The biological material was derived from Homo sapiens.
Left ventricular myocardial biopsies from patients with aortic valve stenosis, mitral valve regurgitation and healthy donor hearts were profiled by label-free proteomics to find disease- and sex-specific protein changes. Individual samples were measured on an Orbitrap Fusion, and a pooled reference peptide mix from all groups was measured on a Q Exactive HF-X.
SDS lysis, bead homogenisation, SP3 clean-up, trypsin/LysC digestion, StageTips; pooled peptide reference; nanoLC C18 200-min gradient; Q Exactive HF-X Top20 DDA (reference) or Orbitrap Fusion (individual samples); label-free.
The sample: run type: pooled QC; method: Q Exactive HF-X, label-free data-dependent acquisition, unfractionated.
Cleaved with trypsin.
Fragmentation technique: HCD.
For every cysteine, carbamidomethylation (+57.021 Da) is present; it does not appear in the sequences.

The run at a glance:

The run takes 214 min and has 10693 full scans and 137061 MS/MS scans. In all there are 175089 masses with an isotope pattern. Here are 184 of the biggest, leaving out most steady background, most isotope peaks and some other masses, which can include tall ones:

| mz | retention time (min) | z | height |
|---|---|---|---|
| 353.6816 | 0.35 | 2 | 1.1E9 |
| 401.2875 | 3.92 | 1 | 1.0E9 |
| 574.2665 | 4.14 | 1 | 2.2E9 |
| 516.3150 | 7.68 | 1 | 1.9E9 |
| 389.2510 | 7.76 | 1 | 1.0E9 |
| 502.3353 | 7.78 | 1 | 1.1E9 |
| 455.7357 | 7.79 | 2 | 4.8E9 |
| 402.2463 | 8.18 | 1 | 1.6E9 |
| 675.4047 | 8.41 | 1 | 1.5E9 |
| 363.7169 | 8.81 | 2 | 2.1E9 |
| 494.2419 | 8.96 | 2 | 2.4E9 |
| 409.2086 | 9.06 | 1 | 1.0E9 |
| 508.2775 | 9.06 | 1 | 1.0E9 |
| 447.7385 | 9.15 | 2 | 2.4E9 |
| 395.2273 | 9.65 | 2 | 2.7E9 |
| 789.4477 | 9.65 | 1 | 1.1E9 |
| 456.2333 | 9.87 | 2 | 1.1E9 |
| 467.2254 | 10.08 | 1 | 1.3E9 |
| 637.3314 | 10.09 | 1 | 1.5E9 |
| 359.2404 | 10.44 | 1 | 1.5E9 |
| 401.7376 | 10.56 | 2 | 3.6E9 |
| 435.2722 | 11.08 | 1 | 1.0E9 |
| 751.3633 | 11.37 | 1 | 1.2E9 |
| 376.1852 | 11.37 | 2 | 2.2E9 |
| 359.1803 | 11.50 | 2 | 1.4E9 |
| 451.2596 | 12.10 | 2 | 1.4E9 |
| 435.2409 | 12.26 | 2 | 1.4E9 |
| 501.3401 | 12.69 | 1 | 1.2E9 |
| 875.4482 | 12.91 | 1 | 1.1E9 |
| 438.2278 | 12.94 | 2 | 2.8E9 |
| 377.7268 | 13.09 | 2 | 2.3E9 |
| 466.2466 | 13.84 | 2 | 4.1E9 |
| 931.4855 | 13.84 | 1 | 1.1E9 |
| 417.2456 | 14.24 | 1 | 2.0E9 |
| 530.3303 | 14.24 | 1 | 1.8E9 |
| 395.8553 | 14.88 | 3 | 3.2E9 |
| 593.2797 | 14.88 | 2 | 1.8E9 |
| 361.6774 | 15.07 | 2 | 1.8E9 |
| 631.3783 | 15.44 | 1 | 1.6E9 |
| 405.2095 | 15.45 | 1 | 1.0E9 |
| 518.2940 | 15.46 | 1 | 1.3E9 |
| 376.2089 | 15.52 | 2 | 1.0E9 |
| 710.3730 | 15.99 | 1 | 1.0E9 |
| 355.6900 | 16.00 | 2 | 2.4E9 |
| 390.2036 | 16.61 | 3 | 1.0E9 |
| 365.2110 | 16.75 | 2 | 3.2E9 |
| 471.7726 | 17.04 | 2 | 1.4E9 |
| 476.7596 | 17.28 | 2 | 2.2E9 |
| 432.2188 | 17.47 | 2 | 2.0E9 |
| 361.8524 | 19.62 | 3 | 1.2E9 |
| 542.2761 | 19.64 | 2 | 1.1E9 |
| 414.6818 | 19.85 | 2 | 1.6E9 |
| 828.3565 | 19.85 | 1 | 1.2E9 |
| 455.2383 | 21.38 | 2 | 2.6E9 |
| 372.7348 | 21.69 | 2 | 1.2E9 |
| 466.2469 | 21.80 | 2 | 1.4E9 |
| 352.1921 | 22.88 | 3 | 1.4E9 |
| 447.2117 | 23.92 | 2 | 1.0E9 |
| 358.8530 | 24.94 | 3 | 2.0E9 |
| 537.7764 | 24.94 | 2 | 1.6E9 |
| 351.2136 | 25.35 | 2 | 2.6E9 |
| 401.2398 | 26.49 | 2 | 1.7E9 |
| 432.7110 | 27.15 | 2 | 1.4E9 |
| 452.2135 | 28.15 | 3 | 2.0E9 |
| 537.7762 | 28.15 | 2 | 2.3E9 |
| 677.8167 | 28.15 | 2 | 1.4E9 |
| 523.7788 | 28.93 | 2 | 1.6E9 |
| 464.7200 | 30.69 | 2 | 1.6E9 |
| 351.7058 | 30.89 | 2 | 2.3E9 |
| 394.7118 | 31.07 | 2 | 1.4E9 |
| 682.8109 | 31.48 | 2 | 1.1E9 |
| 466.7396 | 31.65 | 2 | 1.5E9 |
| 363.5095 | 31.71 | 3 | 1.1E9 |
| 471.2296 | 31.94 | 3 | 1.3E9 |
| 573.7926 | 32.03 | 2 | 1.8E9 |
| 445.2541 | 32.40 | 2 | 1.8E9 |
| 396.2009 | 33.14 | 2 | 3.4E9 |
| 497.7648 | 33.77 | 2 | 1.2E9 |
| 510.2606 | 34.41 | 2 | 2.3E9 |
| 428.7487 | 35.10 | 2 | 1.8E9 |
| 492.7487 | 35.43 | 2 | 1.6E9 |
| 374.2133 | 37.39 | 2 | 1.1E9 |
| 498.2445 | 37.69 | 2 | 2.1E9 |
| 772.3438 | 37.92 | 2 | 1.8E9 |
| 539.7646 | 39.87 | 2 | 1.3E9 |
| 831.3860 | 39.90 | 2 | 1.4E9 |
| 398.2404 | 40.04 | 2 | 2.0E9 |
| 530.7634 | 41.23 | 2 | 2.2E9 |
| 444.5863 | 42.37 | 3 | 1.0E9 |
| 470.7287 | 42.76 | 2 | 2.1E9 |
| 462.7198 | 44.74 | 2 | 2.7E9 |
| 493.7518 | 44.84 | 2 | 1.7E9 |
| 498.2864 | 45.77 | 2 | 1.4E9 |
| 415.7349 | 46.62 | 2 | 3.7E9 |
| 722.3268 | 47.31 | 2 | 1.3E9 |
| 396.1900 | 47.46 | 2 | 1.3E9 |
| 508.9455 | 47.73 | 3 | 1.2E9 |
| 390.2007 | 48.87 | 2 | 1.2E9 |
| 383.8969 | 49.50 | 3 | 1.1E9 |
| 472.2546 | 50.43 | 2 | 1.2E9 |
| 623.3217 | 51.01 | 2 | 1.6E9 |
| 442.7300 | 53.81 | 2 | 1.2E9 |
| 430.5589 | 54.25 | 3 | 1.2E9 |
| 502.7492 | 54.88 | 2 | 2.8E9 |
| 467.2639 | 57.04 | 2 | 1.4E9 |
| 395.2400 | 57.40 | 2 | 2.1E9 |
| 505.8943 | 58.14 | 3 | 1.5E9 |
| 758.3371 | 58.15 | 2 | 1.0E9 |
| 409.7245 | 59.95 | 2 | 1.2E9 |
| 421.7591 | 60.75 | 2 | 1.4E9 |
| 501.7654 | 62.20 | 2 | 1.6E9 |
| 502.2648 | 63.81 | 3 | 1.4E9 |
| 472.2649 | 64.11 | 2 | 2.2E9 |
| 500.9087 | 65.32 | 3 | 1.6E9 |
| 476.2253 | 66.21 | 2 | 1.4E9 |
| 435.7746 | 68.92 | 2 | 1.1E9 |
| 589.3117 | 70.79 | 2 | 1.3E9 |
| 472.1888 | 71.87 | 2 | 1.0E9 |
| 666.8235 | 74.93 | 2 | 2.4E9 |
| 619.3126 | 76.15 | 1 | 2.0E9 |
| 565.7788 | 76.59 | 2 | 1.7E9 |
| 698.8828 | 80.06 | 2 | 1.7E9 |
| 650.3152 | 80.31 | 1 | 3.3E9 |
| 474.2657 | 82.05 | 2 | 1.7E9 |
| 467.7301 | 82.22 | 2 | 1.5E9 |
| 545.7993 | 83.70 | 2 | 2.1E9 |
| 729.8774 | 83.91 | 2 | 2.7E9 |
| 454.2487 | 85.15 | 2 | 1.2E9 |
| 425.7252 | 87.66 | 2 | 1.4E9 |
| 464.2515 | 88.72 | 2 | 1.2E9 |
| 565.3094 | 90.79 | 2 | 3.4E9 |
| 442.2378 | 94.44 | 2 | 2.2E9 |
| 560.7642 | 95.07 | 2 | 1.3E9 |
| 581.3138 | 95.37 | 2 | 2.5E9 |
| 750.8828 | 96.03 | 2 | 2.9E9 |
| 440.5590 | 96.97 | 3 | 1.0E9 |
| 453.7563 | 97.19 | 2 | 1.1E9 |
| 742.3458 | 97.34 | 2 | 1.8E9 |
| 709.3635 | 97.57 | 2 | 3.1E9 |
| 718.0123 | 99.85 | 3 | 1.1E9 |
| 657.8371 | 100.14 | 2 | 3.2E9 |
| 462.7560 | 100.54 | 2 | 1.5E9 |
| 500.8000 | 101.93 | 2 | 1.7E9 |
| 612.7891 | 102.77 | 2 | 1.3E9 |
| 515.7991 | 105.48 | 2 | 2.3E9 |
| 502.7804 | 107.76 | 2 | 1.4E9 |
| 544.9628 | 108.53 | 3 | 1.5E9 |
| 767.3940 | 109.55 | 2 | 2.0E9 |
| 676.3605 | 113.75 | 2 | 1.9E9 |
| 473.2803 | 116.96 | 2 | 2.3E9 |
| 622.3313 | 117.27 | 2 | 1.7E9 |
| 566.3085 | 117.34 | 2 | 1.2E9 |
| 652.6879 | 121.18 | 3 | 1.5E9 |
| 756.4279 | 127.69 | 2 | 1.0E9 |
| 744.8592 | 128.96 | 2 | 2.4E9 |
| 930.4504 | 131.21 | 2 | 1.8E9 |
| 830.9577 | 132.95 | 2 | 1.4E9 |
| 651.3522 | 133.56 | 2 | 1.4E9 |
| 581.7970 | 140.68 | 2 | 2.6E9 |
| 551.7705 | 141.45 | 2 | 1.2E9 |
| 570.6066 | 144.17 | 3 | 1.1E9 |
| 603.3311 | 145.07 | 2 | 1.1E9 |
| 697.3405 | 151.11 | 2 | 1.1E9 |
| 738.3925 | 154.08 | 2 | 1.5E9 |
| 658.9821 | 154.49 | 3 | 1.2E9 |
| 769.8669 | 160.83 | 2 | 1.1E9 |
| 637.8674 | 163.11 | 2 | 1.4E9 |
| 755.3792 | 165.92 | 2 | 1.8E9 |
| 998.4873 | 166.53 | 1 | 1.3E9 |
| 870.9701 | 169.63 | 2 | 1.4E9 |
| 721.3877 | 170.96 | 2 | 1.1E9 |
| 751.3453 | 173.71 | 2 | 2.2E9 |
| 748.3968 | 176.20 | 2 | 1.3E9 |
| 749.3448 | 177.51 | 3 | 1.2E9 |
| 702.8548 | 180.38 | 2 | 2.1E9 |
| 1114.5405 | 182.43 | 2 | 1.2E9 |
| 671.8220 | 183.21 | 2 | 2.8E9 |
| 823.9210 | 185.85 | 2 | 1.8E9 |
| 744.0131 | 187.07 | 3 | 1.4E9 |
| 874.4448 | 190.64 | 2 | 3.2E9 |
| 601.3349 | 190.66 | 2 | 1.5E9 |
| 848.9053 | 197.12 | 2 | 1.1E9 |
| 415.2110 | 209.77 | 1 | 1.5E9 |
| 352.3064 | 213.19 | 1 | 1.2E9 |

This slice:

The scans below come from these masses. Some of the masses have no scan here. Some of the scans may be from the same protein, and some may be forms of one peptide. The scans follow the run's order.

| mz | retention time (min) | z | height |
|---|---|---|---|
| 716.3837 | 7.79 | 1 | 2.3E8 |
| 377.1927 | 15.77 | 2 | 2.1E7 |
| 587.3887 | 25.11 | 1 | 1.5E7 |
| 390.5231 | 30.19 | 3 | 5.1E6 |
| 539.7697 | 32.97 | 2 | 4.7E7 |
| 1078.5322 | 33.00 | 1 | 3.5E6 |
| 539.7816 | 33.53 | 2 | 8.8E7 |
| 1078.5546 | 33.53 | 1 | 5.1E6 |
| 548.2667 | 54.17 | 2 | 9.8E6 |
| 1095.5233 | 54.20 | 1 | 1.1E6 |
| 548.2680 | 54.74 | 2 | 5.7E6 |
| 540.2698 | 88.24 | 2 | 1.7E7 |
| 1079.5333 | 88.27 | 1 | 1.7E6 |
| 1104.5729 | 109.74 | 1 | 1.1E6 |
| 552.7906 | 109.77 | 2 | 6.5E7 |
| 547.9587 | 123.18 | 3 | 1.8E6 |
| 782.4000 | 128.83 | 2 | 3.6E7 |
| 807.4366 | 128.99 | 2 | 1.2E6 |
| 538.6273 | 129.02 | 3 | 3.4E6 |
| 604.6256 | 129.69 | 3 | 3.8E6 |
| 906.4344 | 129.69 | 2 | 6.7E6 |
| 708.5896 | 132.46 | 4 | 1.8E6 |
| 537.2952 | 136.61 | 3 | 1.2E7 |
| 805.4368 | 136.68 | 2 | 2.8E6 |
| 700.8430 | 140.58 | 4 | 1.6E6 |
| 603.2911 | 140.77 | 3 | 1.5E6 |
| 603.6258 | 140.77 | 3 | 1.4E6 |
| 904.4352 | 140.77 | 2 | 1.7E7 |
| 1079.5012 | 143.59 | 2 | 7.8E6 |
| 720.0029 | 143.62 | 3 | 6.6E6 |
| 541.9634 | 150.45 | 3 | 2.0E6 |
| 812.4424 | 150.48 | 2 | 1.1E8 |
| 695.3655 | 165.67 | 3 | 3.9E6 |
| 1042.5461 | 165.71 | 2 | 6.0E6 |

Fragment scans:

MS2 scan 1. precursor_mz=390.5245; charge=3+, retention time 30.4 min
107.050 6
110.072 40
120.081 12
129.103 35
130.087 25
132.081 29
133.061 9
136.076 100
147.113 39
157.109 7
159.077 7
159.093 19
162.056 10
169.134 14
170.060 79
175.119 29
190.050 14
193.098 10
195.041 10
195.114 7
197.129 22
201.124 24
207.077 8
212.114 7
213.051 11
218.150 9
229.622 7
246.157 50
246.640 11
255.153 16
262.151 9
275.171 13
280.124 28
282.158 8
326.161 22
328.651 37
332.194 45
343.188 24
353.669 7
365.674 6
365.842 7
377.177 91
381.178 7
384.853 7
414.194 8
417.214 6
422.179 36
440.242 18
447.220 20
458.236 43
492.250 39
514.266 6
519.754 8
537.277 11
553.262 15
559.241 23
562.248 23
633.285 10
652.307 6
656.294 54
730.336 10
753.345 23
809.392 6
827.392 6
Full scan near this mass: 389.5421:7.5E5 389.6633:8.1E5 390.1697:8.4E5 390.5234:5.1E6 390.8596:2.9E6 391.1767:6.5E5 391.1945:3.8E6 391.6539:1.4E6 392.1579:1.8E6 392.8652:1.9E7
Assigned peaks: 332.194 is y4, 492.250 is y10(2+), 147.113 is y1, 129.103 is y1-H2O, 130.087 is y1-NH3, 343.188 is b2, 201.124 is y2-NH3, 562.248 is y6, 326.161 is b2-NH3, 447.220 is y5, 159.093 is W immonium, 440.242 is b3, 275.171 is y3, 730.336 is y8, 633.285 is y7, 218.150 is y2, 414.194 is y9(2+), 381.178 is PPAD internal, 353.669 is b6-NH3(2+), 384.853 is parent-NH3(3+), 212.114 is b3-NH3(2+), 827.392 is y9, 365.674 is y8(2+)
Match: WRPPADDGGAK
Reliability: probable, 90%
Other possibilities: none

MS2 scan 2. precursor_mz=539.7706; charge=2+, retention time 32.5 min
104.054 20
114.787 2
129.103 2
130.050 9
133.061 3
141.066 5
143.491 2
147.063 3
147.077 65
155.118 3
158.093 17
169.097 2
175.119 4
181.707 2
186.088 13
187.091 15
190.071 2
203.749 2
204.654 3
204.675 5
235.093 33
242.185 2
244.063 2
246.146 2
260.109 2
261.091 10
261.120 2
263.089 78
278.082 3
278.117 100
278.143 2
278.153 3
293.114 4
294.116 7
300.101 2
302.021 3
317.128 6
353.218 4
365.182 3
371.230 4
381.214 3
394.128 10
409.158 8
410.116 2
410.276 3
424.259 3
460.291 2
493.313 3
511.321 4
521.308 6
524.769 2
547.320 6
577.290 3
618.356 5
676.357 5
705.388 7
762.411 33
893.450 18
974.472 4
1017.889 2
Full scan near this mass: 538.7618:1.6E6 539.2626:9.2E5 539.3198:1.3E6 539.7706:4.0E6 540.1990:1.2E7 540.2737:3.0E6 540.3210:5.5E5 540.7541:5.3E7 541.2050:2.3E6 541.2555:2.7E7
Assigned peaks: 762.411 is y8, 104.054 is M immonium, 893.450 is y9, 158.093 is a2, 186.088 is b2, 705.388 is y7, 547.320 is y5, 317.128 is b3, 618.356 is y6, 175.119 is y1, 300.101 is b3-NH3, 260.109 is AMG internal, 460.291 is y4
Match: NAMGSASATIR
Reliability: secure, 99%
Other possibilities: none

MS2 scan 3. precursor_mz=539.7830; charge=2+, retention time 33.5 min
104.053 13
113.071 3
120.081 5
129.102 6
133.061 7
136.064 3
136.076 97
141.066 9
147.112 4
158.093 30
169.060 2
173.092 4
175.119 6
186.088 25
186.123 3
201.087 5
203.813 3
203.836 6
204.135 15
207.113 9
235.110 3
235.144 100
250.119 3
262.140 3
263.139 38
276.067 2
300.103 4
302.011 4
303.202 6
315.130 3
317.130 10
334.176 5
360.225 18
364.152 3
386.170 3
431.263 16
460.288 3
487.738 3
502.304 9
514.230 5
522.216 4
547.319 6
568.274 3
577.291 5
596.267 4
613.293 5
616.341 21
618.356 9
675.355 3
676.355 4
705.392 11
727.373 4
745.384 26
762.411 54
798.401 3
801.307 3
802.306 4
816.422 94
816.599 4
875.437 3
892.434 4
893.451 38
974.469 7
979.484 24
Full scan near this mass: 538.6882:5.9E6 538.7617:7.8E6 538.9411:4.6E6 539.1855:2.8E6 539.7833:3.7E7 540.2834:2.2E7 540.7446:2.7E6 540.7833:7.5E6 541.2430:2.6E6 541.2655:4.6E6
Assigned peaks: 235.144 is a2, 136.076 is Y immonium, 816.422 is y9, 263.139 is b2, 158.093 is NA-CO internal, 745.384 is y8, 186.088 is NA internal, 979.484 is y10, 616.341 is y7, 360.225 is y4, 431.263 is y5, 204.135 is y2, 207.113 is YA-CO internal, 502.304 is y6, 129.102 is y1-H2O, 303.202 is y3, 201.087 is AE internal, 334.176 is b3, 727.373 is y8-H2O, 147.112 is y1, 173.092 is AE-CO internal, 235.110 is YA internal, 315.130 is AEN internal, 364.152 is YAE internal, 186.123 is y2-H2O, 386.170 is AENA internal
Match: VYAENAAGVGK
Reliability: secure, 99%
Other possibilities: none

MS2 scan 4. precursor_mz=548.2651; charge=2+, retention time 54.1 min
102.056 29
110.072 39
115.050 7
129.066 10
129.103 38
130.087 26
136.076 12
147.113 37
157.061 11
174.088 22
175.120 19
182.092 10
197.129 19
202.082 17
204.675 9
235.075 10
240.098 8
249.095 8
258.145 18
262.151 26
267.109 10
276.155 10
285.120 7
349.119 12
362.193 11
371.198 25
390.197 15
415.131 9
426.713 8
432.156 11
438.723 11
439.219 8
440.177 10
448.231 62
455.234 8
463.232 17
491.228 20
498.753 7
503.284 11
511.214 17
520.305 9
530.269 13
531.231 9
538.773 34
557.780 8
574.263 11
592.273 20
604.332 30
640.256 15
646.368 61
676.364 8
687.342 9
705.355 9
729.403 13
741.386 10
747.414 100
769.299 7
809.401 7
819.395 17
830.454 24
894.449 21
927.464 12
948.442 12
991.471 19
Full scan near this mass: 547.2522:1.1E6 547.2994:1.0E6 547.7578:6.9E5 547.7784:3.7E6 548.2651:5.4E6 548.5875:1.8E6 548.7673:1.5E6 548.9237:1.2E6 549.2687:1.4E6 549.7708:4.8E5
Assigned peaks: 747.414 is y6, 448.231 is y3, 646.368 is y5, 262.151 is y2, 830.454 is y7-CH4SO, 174.088 is a2, 894.449 is y7, 175.120 is y1, 202.082 is b2, 729.403 is y6-H2O, 530.269 is y4-NH3, 349.119 is b3, 438.723 is y7-H2O(2+), 432.156 is b4-H2O, 439.219 is y7-NH3(2+), 285.120 is b3-CH4SO
Match: NSM(+15.99)TVVWSR
Reliability: secure, 99%
Other possibilities: none

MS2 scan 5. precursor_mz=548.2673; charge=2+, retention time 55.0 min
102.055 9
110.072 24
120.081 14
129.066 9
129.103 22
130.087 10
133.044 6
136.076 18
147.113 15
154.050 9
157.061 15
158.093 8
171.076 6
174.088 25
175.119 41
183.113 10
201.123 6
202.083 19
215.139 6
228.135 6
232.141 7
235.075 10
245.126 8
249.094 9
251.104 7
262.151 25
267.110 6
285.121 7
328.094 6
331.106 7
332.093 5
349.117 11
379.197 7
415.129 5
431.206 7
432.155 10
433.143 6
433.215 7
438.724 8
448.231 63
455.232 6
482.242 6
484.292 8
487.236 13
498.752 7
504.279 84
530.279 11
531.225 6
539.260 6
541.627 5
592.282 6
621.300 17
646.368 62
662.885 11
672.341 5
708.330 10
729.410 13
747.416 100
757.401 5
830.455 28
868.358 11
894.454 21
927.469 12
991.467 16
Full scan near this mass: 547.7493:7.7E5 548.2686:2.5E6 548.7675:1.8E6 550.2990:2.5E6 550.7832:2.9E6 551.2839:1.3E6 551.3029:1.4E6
The same precursor as scan 4. Shared peaks include scan 4's b2, b3, y1, y2, y3, y5, y6 and y7.
Assigned peaks: 747.416 is y6, 448.231 is y3, 646.368 is y5, 175.119 is y1, 830.455 is y7-CH4SO, 174.088 is a2, 262.151 is y2, 894.454 is y7, 202.083 is b2, 729.410 is y6-H2O, 349.117 is b3, 183.113 is TV-H2O internal, 235.075 is SM(+15.99) internal, 432.155 is b4-H2O, 438.724 is y7-H2O(2+), 245.126 is y2-NH3, 158.093 is y1-NH3, 285.121 is b3-CH4SO, 431.206 is y3-NH3, 331.106 is b3-H2O, 201.123 is TV internal, 482.242 is y8-H2O(2+), 531.225 is b5-H2O, 433.143 is b4-NH3, 539.260 is parent-H2O(2+), 332.093 is b3-NH3
Match: NSM(+15.99)TVVWSR
Reliability: secure, 99%
Other possibilities: none

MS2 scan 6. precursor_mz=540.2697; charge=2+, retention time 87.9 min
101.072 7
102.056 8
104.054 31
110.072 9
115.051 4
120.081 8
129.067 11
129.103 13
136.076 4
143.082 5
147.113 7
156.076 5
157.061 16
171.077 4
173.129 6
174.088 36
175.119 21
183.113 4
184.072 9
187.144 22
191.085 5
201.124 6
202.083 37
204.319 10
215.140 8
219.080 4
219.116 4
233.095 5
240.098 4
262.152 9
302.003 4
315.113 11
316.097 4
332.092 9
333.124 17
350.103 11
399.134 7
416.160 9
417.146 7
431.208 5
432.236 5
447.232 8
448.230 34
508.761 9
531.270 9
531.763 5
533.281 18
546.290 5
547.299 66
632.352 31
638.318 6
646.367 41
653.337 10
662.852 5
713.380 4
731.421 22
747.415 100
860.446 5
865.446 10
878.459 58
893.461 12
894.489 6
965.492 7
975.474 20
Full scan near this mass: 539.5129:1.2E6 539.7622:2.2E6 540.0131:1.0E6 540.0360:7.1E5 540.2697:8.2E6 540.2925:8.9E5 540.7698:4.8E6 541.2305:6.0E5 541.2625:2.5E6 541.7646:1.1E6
Against scan 4, this peptide measures about 15.99 Da lighter. Shared peaks include scan 4's b2, y1, y2, y3, y5 and y6. Shifted by that mass: scan 4's b3 to 333.124, y7 to 878.459.
Assigned peaks: 747.415 is y6, 547.299 is y4, 878.459 is y7, 646.367 is y5, 202.083 is b2, 174.088 is a2, 448.230 is y3, 104.054 is M immonium, 175.119 is y1, 333.124 is b3, 315.113 is b3-H2O, 262.152 is y2, 531.270 is parent-H2O(2+), 184.072 is b2-H2O, 416.160 is b4-H2O, 965.492 is y8, 417.146 is b4-NH3, 173.129 is TV-CO internal, 201.124 is TV internal, 860.446 is y7-H2O, 191.085 is SM-CO internal, 233.095 is MT internal, 431.208 is y3-NH3, 219.080 is SM internal, 183.113 is TV-H2O internal, 316.097 is b3-NH3
Match: NSMTVVWSR
Reliability: secure, 99%
Other possibilities: none

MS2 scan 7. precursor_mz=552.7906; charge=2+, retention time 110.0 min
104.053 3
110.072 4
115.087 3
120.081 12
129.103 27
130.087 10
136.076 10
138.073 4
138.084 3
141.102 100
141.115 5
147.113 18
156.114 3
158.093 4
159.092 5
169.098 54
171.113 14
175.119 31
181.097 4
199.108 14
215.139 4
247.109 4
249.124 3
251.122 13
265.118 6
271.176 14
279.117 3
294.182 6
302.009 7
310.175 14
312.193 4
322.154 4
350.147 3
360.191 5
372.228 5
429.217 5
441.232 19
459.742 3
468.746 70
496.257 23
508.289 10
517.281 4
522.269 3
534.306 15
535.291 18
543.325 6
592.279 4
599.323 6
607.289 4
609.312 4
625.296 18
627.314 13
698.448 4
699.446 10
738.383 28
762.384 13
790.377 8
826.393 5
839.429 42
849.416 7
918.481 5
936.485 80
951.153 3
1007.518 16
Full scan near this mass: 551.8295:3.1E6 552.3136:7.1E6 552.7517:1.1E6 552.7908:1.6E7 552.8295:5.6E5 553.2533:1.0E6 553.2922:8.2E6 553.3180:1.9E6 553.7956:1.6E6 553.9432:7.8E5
Assigned peaks: 141.102 is a2, 936.485 is y7, 468.746 is y7(2+), 169.098 is b2, 839.429 is y6, 738.383 is y5, 129.103 is y1-H2O, 496.257 is y3, 441.232 is PTIE internal, 625.296 is y4, 147.113 is y1, 1007.518 is y8, 199.108 is PT internal, 310.175 is y2, 171.113 is PT-CO internal, 627.314 is PTIEW internal, 130.087 is y1-NH3, 136.076 is Y immonium, 790.377 is PTIEWY internal, 294.182 is PTI-H2O internal, 918.481 is y7-H2O, 429.217 is IEW internal, 159.092 is W immonium, 312.193 is PTI internal, 215.139 is TI internal, 607.289 is y4-H2O, 181.097 is PT-H2O internal, 322.154 is WY-CO internal, 592.279 is IEWY internal, 350.147 is WY internal, 459.742 is y7-H2O(2+)
Match: PAPTIEWYK
Reliability: secure, 99%
Other possibilities: none

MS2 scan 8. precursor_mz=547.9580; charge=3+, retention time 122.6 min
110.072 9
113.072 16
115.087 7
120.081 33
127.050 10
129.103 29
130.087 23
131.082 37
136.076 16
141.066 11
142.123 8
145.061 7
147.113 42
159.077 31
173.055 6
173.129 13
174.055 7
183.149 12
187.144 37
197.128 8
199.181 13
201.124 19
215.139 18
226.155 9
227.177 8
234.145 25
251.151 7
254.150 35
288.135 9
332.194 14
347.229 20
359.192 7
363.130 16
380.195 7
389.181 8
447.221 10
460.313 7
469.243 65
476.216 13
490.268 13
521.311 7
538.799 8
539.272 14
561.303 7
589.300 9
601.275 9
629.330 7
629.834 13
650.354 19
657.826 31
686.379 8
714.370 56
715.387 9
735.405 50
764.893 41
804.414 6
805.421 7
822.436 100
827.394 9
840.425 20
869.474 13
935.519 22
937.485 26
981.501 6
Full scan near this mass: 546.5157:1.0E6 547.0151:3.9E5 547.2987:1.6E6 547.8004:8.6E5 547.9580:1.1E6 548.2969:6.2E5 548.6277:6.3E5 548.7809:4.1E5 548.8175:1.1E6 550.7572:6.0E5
Against scan 1, the neutral mass is about 472.30 Da heavier. The peaks in common include scan 1's y1, y4, y5 and y9.
Assigned peaks: 714.370 is y13(2+), 147.113 is y1, 764.893 is y14(2+), 187.144 is a2, 657.826 is y12(2+), 129.103 is y1-H2O, 130.087 is y1-NH3, 201.124 is y2-NH3, 215.139 is b2, 332.194 is y4, 447.221 is y5, 827.394 is y9, 197.128 is b2-H2O
Match: ITLLW(+31.99)RPPADDGGAK
Reliability: probable, 85%
Other possibilities: none

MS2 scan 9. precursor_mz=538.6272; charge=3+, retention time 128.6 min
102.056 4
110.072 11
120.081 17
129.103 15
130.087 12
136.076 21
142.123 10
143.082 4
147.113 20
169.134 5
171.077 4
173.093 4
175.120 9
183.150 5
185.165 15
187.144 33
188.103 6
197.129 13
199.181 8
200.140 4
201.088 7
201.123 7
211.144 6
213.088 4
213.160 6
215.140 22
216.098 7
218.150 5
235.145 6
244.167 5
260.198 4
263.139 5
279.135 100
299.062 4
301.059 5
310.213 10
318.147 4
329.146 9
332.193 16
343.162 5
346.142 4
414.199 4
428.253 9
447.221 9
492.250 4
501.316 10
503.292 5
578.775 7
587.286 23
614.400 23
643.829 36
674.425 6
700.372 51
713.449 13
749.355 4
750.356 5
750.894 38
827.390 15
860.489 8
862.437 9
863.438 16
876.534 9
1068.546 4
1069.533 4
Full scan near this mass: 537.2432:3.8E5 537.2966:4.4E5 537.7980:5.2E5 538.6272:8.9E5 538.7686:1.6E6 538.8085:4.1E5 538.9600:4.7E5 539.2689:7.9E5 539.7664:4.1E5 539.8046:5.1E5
Relative to scan 8, the neutral mass is about 27.99 Da lighter. Recurring here: that scan's b2, y1, y4, y5 and y9. Shifted by that mass, divided by the ion's charge: scan 8's y12(2+) to 643.829, y13(2+) to 700.372, y14(2+) to 750.894.
Assigned peaks: 700.372 is y13(2+), 750.894 is y14(2+), 643.829 is y12(2+), 187.144 is a2, 587.286 is y11(2+), 215.140 is b2, 147.113 is y1, 332.193 is y4, 129.103 is y1-H2O, 827.390 is y9, 197.129 is b2-H2O, 130.087 is y1-NH3, 310.213 is b3-H2O, 447.221 is y5, 578.775 is y11-NH3(2+), 201.123 is y2-NH3, 218.150 is y2, 200.140 is y2-H2O, 492.250 is y10(2+), 414.199 is y9(2+)
Match: ITLLW(+3.99)RPPADDGGAK
Reliability: probable, 90%
Other possibilities: none

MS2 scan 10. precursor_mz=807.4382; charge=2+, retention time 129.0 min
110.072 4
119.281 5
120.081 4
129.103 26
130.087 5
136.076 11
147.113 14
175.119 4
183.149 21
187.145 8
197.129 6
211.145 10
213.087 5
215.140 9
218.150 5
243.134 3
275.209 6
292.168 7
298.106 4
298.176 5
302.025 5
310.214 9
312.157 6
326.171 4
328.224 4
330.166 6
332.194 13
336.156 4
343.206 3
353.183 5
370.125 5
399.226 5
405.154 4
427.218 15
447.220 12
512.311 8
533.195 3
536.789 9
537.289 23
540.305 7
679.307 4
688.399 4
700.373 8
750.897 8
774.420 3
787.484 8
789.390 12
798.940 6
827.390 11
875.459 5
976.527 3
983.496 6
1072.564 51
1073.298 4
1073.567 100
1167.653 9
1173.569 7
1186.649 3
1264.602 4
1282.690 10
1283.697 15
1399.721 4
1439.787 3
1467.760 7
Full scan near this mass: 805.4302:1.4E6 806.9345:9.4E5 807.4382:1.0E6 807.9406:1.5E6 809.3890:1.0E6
The same neutral mass as scan 9, in a different charge state and at about the same time. Shared peaks include scan 9's b2, y1, y2, y4, y5, y9, y13(2+) and y14(2+).
Assigned peaks: 129.103 is y1-H2O, 1283.697 is b11+i, 147.113 is y1, 332.194 is y4, 447.220 is y5, 827.390 is y9, 1282.690 is b11, 1167.653 is b10, 215.140 is b2, 310.214 is b3-H2O, 787.484 is b6, 187.145 is a2, 750.897 is y14(2+), 700.373 is y13(2+), 1173.569 is y11, 1467.760 is b14, 197.129 is b2-H2O, 983.496 is y10, 130.087 is y1-NH3, 218.150 is y2, 1399.721 is y13, 328.224 is b3
Match: ITLLW(+3.99)RPPADDGGAK
Reliability: probable, 90%
Other possibilities: none

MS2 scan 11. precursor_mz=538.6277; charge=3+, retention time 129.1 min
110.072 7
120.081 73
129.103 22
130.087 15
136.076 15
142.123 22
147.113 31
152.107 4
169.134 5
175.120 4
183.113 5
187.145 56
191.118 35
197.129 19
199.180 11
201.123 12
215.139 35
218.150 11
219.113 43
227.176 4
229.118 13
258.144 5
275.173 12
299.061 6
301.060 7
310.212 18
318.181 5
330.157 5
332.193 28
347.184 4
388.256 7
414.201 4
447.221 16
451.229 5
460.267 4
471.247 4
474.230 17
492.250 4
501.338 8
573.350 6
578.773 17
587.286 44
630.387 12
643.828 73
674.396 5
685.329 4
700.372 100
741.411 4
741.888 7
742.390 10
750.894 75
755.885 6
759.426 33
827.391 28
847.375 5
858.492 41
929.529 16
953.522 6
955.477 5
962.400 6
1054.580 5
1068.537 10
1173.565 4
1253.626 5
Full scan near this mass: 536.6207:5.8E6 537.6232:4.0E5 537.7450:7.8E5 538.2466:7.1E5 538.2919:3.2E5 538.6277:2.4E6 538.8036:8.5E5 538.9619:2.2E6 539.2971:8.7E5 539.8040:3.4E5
The same neutral mass as scan 10, at another charge and at about the same time. Shared peaks include scan 10's y1, y2, y4, y5, y9, y11, y13(2+) and y14(2+).
Assigned peaks: 700.372 is y13(2+), 750.894 is y14(2+), 643.828 is y12(2+), 187.145 is a2, 587.286 is y11(2+), 215.139 is b2, 147.113 is y1, 827.391 is y9, 332.193 is y4, 129.103 is y1-H2O, 197.129 is b2-H2O, 310.212 is b3-H2O, 578.773 is y11-NH3(2+), 447.221 is y5, 130.087 is y1-NH3, 201.123 is y2-NH3, 275.173 is y3, 218.150 is y2, 199.180 is LL-CO internal, 742.390 is y14-H2O(2+)+i, 741.888 is y14-H2O(2+), 573.350 is LLW(+3.99)R internal, 258.144 is y3-NH3, 460.267 is LW(+3.99)R internal, 1173.565 is y11, 414.201 is y9(2+), 492.250 is y10(2+), 227.176 is LL internal, 347.184 is W(+3.99)R internal
Match: ITLLW(+3.99)RPPADDGGAK
Reliability: probable, 90%
Other possibilities: none

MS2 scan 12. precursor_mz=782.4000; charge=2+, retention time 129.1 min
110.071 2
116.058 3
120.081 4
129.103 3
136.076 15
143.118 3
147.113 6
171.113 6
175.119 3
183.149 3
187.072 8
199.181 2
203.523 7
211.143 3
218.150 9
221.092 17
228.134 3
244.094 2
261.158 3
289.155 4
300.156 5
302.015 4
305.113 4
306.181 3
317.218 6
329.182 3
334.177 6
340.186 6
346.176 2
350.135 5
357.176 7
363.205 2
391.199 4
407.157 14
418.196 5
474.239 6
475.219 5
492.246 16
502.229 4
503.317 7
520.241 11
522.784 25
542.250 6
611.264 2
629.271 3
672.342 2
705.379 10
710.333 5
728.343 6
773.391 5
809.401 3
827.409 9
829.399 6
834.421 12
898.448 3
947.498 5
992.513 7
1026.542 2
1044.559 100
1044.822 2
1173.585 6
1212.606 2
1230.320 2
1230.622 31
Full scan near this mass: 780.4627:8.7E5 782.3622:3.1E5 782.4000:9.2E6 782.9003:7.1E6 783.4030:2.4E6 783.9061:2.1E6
Assigned peaks: 1044.559 is y10, 1230.622 is y12, 522.784 is y10(2+), 221.092 is b2, 492.246 is a5, 136.076 is Y immonium, 834.421 is y8, 520.241 is b5, 705.379 is y7, 218.150 is y2, 187.072 is GE internal, 357.176 is GIGE internal, 503.317 is y5, 334.177 is b3, 171.113 is GI internal, 147.113 is y1, 317.218 is y3, 340.186 is EPL internal, 773.391 is parent-H2O(2+), 947.498 is y9, 300.156 is IGE internal, 502.229 is b5-H2O, 391.199 is b4, 183.149 is PL-CO internal, 211.143 is PL internal, 143.118 is GI-CO internal, 228.134 is GIG internal, 129.103 is y1-H2O, 306.181 is a3, 1026.542 is y10-H2O, 1212.606 is y12-H2O, 363.205 is a4
Match: YGIGEPLESDSVVAK
Reliability: secure, 99%
Other possibilities: none

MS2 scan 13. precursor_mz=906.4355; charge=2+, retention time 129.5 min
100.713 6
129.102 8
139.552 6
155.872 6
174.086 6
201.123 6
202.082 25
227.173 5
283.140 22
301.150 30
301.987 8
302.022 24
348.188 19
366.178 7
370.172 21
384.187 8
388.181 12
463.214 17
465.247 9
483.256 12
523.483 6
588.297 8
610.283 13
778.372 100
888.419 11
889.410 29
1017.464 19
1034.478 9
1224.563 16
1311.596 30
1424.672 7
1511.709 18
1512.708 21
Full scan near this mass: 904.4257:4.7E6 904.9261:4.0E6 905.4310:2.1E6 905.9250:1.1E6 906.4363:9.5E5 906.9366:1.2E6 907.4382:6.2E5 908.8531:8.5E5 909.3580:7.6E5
Assigned peaks: 778.372 is b7, 301.150 is b3, 1311.596 is y12, 889.410 is b8-NH3, 202.082 is b2, 283.140 is b3-H2O, 370.172 is b4-H2O, 1512.708 is y14+i, 348.188 is y4, 1017.464 is b9-NH3, 1511.709 is y14, 463.214 is y5, 1224.563 is y11, 610.283 is y6, 388.181 is b4, 483.256 is b5-H2O, 888.419 is b8-H2O, 129.102 is y1-H2O, 588.297 is b6, 1424.672 is y13, 201.123 is SL internal, 174.086 is a2
Match: NSVSLSW(+3.99)QQPAFDGGSK
Reliability: probable, 90%
Other possibilities: none

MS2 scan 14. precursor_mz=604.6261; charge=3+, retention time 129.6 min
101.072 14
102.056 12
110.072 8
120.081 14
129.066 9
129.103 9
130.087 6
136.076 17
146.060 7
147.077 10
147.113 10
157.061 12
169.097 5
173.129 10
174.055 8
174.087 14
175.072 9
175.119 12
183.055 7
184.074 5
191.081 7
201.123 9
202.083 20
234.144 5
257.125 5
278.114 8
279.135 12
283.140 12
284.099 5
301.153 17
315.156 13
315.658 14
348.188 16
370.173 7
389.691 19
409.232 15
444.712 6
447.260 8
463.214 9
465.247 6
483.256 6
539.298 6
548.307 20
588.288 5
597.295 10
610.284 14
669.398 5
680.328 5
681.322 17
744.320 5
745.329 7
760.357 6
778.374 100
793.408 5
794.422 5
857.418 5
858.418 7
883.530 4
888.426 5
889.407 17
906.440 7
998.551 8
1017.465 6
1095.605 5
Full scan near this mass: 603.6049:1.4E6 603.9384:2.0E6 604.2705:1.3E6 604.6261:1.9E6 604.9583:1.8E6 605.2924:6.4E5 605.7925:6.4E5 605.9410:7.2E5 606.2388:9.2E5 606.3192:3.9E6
The same neutral mass as scan 13, in a different charge state and at about the same time. Shared peaks include scan 13's b2, b3, b7, y4, y5 and y6.
Assigned peaks: 778.374 is b7, 202.083 is b2, 389.691 is y8(2+), 889.407 is b8-NH3, 681.322 is y7, 301.153 is b3, 348.188 is y4, 101.072 is Q immonium, 610.284 is y6, 174.087 is a2, 120.081 is F immonium, 283.140 is b3-H2O, 147.113 is y1, 173.129 is SL-CO internal, 463.214 is y5, 201.123 is SL internal, 129.103 is y1-H2O, 278.114 is SW(+3.99) internal, 906.440 is b8, 370.173 is b4-H2O, 1017.465 is b9-NH3, 760.357 is b7-H2O, 444.712 is y9-H2O(2+), 483.256 is b5-H2O, 130.087 is y1-NH3, 888.426 is b8-H2O, 169.097 is PA internal, 257.125 is QQ internal, 184.074 is b2-H2O, 234.144 is y2
Match: NSVSLSW(+3.99)QQPAFDGGSK
Reliability: probable, 85%
Other possibilities: none

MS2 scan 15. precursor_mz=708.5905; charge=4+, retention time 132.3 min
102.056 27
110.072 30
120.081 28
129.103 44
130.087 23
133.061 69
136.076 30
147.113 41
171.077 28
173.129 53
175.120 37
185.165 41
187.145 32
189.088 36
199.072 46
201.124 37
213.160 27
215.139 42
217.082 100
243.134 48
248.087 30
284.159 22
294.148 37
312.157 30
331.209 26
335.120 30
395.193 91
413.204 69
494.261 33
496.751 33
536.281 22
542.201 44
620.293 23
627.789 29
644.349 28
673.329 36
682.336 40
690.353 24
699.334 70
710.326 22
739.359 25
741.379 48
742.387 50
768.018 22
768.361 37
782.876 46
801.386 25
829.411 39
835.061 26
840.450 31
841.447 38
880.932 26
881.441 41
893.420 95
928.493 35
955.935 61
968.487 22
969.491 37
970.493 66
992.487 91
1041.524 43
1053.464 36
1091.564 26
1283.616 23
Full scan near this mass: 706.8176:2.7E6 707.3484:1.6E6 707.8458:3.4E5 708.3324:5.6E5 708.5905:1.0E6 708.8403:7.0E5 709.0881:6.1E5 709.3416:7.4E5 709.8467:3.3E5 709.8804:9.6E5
Assigned peaks: 217.082 is b2, 893.420 is y7, 992.487 is y8, 413.204 is b4-H2O, 782.876 is y15(2+), 199.072 is b2-H2O, 129.103 is y1-H2O, 542.201 is GW(+31.99)HE internal, 881.441 is y17(2+)+i, 147.113 is y1, 682.336 is y13(2+), 294.148 is y2, 189.088 is a2, 673.329 is y5, 1053.464 is b9-H2O, 928.493 is y8-CH4SO, 496.751 is y8(2+), 312.157 is b3-H2O, 110.072 is H immonium, 136.076 is Y immonium, 102.056 is a1, 1091.564 is y9, 880.932 is y17(2+), 739.359 is y14(2+), 130.087 is y1-NH3, 284.159 is PVS internal, 768.018 is y21(3+), 536.281 is y4
Match: ESITVGW(+31.99)HEPVSNGGSAVVGYHLEM(+15.99)K
Reliability: favoured, 80%
Other possibilities: none

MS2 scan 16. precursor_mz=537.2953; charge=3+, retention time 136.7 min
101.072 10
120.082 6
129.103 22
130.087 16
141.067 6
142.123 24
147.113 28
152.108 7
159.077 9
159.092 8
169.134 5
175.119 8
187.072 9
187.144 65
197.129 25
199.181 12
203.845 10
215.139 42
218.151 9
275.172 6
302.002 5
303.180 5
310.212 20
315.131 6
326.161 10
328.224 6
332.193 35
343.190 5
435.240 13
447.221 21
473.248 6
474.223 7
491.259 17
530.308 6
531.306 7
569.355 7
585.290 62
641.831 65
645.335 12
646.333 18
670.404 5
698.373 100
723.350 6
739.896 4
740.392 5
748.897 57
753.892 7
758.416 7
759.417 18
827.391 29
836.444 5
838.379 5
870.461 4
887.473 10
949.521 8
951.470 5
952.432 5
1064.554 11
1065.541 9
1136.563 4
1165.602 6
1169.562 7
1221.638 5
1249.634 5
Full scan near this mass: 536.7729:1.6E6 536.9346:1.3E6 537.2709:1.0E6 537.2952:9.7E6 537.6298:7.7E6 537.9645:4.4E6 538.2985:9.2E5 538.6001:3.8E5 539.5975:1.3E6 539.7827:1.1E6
Compared with scan 9, the neutral mass is about 4.00 Da lighter. Recurring here: that scan's b2, y1, y2, y4, y5 and y9. Shifted by that mass, divided by the ion's charge: scan 9's y11(2+) to 585.290, y12(2+) to 641.831, y13(2+) to 698.373, y14(2+) to 748.897.
Assigned peaks: 698.373 is y13(2+), 187.144 is a2, 641.831 is y12(2+), 585.290 is y11(2+), 748.897 is y14(2+), 215.139 is b2, 332.193 is y4, 827.391 is y9, 147.113 is y1, 197.129 is b2-H2O, 129.103 is y1-H2O, 447.221 is y5, 310.212 is b3-H2O, 130.087 is y1-NH3, 218.151 is y2, 187.072 is AD internal, 159.077 is AD-CO internal, 159.092 is W immonium, 569.355 is LLWR internal, 1169.562 is y11, 328.224 is b3, 275.172 is y3, 343.190 is WR internal, 740.392 is y14-H2O(2+)+i, 739.896 is y14-H2O(2+)
Match: ITLLWRPPADDGGAK
Reliability: secure, 99%
Other possibilities: none

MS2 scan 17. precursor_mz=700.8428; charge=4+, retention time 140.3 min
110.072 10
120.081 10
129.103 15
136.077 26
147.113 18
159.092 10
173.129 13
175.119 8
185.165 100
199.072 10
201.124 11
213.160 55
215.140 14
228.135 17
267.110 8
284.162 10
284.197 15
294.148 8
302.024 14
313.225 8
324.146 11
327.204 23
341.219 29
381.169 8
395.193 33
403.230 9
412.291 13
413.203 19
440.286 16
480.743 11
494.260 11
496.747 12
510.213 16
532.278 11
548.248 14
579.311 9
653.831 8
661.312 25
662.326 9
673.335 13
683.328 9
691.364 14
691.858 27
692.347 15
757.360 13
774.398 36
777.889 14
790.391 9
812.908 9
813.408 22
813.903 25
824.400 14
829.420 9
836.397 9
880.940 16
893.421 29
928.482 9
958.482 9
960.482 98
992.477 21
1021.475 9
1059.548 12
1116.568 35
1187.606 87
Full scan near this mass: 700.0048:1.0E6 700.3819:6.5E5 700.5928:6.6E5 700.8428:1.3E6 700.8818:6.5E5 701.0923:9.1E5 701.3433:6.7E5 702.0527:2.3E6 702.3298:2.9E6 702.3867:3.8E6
Assigned peaks: 893.421 is y7, 136.077 is Y immonium, 992.477 is y8, 413.203 is b4-H2O, 147.113 is y1, 880.940 is y17(2+), 129.103 is y1-H2O, 673.335 is y5, 757.360 is y21(3+), 496.747 is y8(2+), 199.072 is b2-H2O, 110.072 is H immonium, 159.092 is W immonium, 829.420 is y7-CH4SO, 836.397 is y6, 1021.475 is b9-H2O, 790.391 is y22(3+), 294.148 is y2, 653.831 is y12(2+)
Match: ESITVGWHEPVSNGGSAVVGYHLEM(+15.99)K via the M+1 peak
Reliability: probable, 90%
Other possibilities: none

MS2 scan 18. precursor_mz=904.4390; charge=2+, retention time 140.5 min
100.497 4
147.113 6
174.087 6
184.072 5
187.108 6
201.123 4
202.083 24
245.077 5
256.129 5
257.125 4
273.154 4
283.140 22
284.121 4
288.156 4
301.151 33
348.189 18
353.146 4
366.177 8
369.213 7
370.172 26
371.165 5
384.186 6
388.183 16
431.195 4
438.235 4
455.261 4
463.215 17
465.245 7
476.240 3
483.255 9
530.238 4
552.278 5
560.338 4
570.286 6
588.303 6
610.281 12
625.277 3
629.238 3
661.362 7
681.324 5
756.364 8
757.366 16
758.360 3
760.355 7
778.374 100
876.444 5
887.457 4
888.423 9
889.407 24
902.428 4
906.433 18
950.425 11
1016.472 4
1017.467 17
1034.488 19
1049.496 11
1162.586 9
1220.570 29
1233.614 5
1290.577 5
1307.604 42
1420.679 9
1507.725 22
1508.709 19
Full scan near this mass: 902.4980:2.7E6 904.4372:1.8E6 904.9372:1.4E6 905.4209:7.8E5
Against scan 13, the neutral mass is about 3.99 Da lighter. The peaks in common include that scan's b2, b3, b4, b6, y4, y5 and y6. Moved by the same mass: scan 13's y11 to 1220.570, y12 to 1307.604, y13 to 1420.679, y14 to 1507.725.
Assigned peaks: 778.374 is y8, 1307.604 is y12, 301.151 is b3, 1220.570 is y11, 370.172 is b4-H2O, 202.083 is b2, 889.407 is y9-NH3, 283.140 is b3-H2O, 1507.725 is y14, 1034.488 is y10, 906.433 is y9, 348.189 is y4, 1017.467 is y10-NH3, 463.215 is y5, 388.183 is b4, 610.281 is y6, 888.423 is y9-H2O, 483.255 is b5-H2O, 1420.679 is y13, 756.364 is b7-H2O, 147.113 is y1, 174.087 is a2, 588.303 is b6, 570.286 is b6-H2O, 187.108 is SV internal, 1290.577 is y12-NH3, 681.324 is y7, 184.072 is b2-H2O, 1016.472 is y10-H2O, 431.195 is PAFD internal, 257.125 is QQ internal, 273.154 is a3, 201.123 is SL internal, 288.156 is SLS internal, 530.238 is SWQQ internal, 284.121 is b3-NH3
Match: NSVSLSWQQPAFDGGSK
Reliability: secure, 99%
Other possibilities: none

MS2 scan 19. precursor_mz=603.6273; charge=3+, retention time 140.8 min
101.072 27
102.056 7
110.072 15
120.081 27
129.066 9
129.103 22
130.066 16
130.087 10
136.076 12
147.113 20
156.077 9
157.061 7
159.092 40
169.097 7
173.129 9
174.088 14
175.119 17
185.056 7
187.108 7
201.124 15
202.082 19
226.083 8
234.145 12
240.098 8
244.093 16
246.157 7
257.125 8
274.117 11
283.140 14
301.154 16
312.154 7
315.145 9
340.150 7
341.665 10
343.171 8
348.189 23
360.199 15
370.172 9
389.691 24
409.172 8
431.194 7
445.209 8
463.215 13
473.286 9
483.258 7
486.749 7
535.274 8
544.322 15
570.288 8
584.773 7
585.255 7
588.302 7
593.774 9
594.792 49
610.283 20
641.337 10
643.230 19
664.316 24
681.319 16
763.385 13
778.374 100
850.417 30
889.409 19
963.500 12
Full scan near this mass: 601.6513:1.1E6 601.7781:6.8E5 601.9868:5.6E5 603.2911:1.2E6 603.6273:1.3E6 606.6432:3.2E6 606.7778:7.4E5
Assigned peaks: 778.374 is y8, 159.092 is W immonium, 101.072 is Q immonium, 120.081 is F immonium, 389.691 is y8(2+), 348.189 is y4, 129.103 is y1-H2O, 610.283 is y6, 147.113 is y1, 889.409 is y9-NH3, 202.082 is b2, 681.319 is y7, 301.154 is b3, 201.124 is SL internal, 174.088 is a2, 283.140 is b3-H2O, 463.215 is y5, 234.145 is y2, 274.117 is SW internal, 130.087 is y1-NH3, 173.129 is SL-CO internal, 315.145 is WQ internal, 370.172 is b4-H2O, 257.125 is QQ internal, 445.209 is y5-H2O, 570.288 is b6-H2O, 169.097 is PA internal, 431.194 is PAFD internal, 588.302 is b6, 185.056 is b2-NH3, 483.258 is b5-H2O, 187.108 is SV internal
Match: NSVSLSWQQPAFDGGSK via the M+1 peak
Reliability: secure, 99%
Other possibilities: none

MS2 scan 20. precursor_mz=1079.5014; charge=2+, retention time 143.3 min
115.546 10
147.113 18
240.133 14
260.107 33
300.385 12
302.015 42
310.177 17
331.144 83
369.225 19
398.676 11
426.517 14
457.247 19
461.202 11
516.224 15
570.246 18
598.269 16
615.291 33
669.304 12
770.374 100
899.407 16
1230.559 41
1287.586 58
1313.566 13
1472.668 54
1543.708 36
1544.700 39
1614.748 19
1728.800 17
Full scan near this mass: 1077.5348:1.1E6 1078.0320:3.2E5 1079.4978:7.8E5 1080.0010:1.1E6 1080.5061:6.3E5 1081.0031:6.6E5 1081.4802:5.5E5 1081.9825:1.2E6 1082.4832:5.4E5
Assigned peaks: 770.374 is y6, 331.144 is b3, 1287.586 is y11, 1472.668 is y13, 1230.559 is y10, 1544.700 is y14+i, 1543.708 is y14, 615.291 is b6, 260.107 is b2, 457.247 is y3, 1614.748 is y15, 147.113 is y1, 1728.800 is y16, 310.177 is y2, 899.407 is y7, 598.269 is b6-NH3, 669.304 is b7-NH3, 461.202 is PFSE internal
Match: VCAVNAAGQGPFSEPSEFYK
Reliability: secure, 99%
Other possibilities: none

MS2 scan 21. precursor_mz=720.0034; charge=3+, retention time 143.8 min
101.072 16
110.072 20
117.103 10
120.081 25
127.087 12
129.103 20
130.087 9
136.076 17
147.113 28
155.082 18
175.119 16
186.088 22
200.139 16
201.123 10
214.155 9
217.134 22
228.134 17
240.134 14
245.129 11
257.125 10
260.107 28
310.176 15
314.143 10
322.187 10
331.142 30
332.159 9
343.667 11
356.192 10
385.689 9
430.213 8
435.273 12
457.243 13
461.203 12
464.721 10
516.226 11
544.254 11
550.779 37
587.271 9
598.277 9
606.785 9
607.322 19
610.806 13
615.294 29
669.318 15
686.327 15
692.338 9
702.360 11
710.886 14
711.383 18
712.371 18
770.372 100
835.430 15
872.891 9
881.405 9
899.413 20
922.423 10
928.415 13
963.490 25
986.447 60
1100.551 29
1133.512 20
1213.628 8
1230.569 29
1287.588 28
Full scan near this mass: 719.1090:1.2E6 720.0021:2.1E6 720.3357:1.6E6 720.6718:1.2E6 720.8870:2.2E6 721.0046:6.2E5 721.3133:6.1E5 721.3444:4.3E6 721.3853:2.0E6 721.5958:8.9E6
The same neutral mass as scan 20, at another charge. The peaks in common include scan 20's b6, y1, y2, y3, y6, y7, y10 and y11.
Assigned peaks: 770.372 is y6, 986.447 is y8, 331.142 is b3, 615.294 is b6, 1230.569 is y10, 1287.588 is y11, 147.113 is y1, 260.107 is b2, 120.081 is F immonium, 186.088 is NA internal, 217.134 is PF-CO internal, 1133.512 is y9, 899.413 is y7, 129.103 is y1-H2O, 155.082 is GP internal, 136.076 is Y immonium, 101.072 is Q immonium, 686.327 is b7, 310.176 is y2, 457.243 is y3, 127.087 is GP-CO internal, 461.203 is PFSE internal, 245.129 is PF internal, 544.254 is b5, 257.125 is NAA internal, 314.143 is NAAG internal, 356.192 is AVNA internal, 130.087 is y1-NH3, 332.159 is PFS internal, 385.689 is y6(2+), 881.405 is y7-H2O, 606.785 is y10-H2O(2+), 430.213 is b4
Match: VCAVNAAGQGPFSEPSEFYK
Reliability: secure, 99%
Other possibilities: none
Looks chimeric with: NLLHQDAVDLFR/2 at m/z 720.88, with 175.119 is y1, 228.134 is b2, 322.187 is y2, 435.273 is y3, 835.430 is y7, 963.490 is y8, 1100.551 is y9, 1213.628 is y10

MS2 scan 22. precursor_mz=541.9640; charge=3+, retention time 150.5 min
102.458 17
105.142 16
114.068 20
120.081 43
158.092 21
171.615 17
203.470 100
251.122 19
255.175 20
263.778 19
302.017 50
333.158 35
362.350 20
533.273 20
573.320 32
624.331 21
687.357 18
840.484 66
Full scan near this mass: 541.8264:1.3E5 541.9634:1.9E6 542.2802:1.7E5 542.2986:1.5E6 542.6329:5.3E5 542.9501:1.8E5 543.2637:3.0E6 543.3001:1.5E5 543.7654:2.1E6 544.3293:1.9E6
Assigned peaks: 840.484 is y8, 120.081 is F immonium, 333.158 is b3, 573.320 is y5, 158.092 is a2, 533.273 is b5, 687.357 is b7
Match: NAFVTPGPPGIPEVTK
Reliability: probable, 90%
Other possibilities: none

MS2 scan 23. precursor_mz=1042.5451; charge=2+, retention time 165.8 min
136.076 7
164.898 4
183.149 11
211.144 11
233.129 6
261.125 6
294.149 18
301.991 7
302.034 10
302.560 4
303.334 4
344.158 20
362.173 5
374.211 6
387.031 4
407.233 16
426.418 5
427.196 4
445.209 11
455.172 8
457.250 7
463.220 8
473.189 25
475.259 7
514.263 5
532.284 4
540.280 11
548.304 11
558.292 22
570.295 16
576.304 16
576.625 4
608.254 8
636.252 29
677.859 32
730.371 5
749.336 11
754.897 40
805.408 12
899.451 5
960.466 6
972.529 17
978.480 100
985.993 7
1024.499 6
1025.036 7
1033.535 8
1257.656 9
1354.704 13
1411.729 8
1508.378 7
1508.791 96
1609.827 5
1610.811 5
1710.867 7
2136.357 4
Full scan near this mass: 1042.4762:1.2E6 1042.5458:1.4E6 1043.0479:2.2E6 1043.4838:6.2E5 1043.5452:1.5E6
Assigned peaks: 1508.791 is y14, 754.897 is y14(2+), 677.859 is y12(2+), 558.292 is b5-H2O, 344.158 is PYT-H2O internal, 972.529 is y8, 576.304 is b5, 1354.704 is y12, 805.408 is y15(2+), 548.304 is a5, 183.149 is a2, 211.144 is b2, 1257.656 is y11, 1033.535 is parent-H2O(2+), 1411.729 is y13, 463.220 is PYTT internal, 136.076 is Y immonium, 457.250 is b4-H2O, 985.993 is y18(2+), 475.259 is b4, 1710.867 is y16, 261.125 is PY internal, 374.211 is b3, 233.129 is PY-CO internal, 730.371 is b7, 1609.827 is y15, 362.173 is PYT internal
Match: LPYTTPGPPSTPWVTNVTR
Reliability: secure, 99%
Other possibilities: none

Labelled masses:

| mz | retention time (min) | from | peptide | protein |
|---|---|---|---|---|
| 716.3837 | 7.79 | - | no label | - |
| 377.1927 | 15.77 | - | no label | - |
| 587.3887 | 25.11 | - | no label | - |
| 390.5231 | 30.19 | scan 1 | WRPPADDGGAK | TTN |
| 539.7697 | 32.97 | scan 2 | NAMGSASATIR | TTN |
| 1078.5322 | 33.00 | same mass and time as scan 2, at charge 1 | NAMGSASATIR | TTN |
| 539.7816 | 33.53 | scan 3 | VYAENAAGVGK | TTN |
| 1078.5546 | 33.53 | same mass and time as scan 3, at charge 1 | VYAENAAGVGK | TTN |
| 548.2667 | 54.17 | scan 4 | NSM(+15.99)TVVWSR | TTN |
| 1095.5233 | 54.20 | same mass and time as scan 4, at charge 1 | NSM(+15.99)TVVWSR | TTN |
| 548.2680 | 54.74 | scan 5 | NSM(+15.99)TVVWSR | TTN |
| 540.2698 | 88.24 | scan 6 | NSMTVVWSR | TTN |
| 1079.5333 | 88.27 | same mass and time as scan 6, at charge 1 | NSMTVVWSR | TTN |
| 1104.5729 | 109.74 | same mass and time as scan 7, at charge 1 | PAPTIEWYK | TTN |
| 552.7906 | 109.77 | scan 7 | PAPTIEWYK | TTN |
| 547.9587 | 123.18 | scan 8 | ITLLW(+31.99)RPPADDGGAK | TTN |
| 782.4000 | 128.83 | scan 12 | YGIGEPLESDSVVAK | TTN |
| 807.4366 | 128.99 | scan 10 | ITLLW(+3.99)RPPADDGGAK | TTN |
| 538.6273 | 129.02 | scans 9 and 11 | ITLLW(+3.99)RPPADDGGAK | TTN |
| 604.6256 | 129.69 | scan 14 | NSVSLSW(+3.99)QQPAFDGGSK | TTN |
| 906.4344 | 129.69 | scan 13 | NSVSLSW(+3.99)QQPAFDGGSK | TTN |
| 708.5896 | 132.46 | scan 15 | ESITVGW(+31.99)HEPVSNGGSAVVGYHLEM(+15.99)K (uncertain) | TTN, if the peptide is right |
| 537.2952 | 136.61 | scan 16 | ITLLWRPPADDGGAK | TTN |
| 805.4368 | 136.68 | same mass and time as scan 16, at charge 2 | ITLLWRPPADDGGAK | TTN |
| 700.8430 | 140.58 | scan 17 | ESITVGWHEPVSNGGSAVVGYHLEM(+15.99)K via the M+1 peak | TTN |
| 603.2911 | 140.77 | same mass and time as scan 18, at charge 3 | NSVSLSWQQPAFDGGSK | TTN |
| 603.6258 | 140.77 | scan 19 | NSVSLSWQQPAFDGGSK via the M+1 peak | TTN |
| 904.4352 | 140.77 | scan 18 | NSVSLSWQQPAFDGGSK | TTN |
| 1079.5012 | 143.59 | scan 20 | VCAVNAAGQGPFSEPSEFYK | TTN |
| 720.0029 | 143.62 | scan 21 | VCAVNAAGQGPFSEPSEFYK | TTN |
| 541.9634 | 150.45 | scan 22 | NAFVTPGPPGIPEVTK | TTN |
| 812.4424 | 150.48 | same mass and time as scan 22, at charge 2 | NAFVTPGPPGIPEVTK | TTN |
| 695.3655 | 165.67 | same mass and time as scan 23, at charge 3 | LPYTTPGPPSTPWVTNVTR | TTN |
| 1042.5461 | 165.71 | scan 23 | LPYTTPGPPSTPWVTNVTR | TTN |

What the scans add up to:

- Scans 1, 2, 3, 4, 5, 6, 7, 8, 9, 10, 11, 12, 13, 14, 16, 17, 18, 19, 20, 21, 22 and 23: 12 peptides of Titin (TTN, Q8WZ42). These scans cover residues 27592-27636, 27671-27681, 27709-27725, 27827-27835, 27876-27886, 27910-27924, 27973-28003, 28007-28015 and 28067-28086 of its 34350 residues. Scan 15 may belong here too.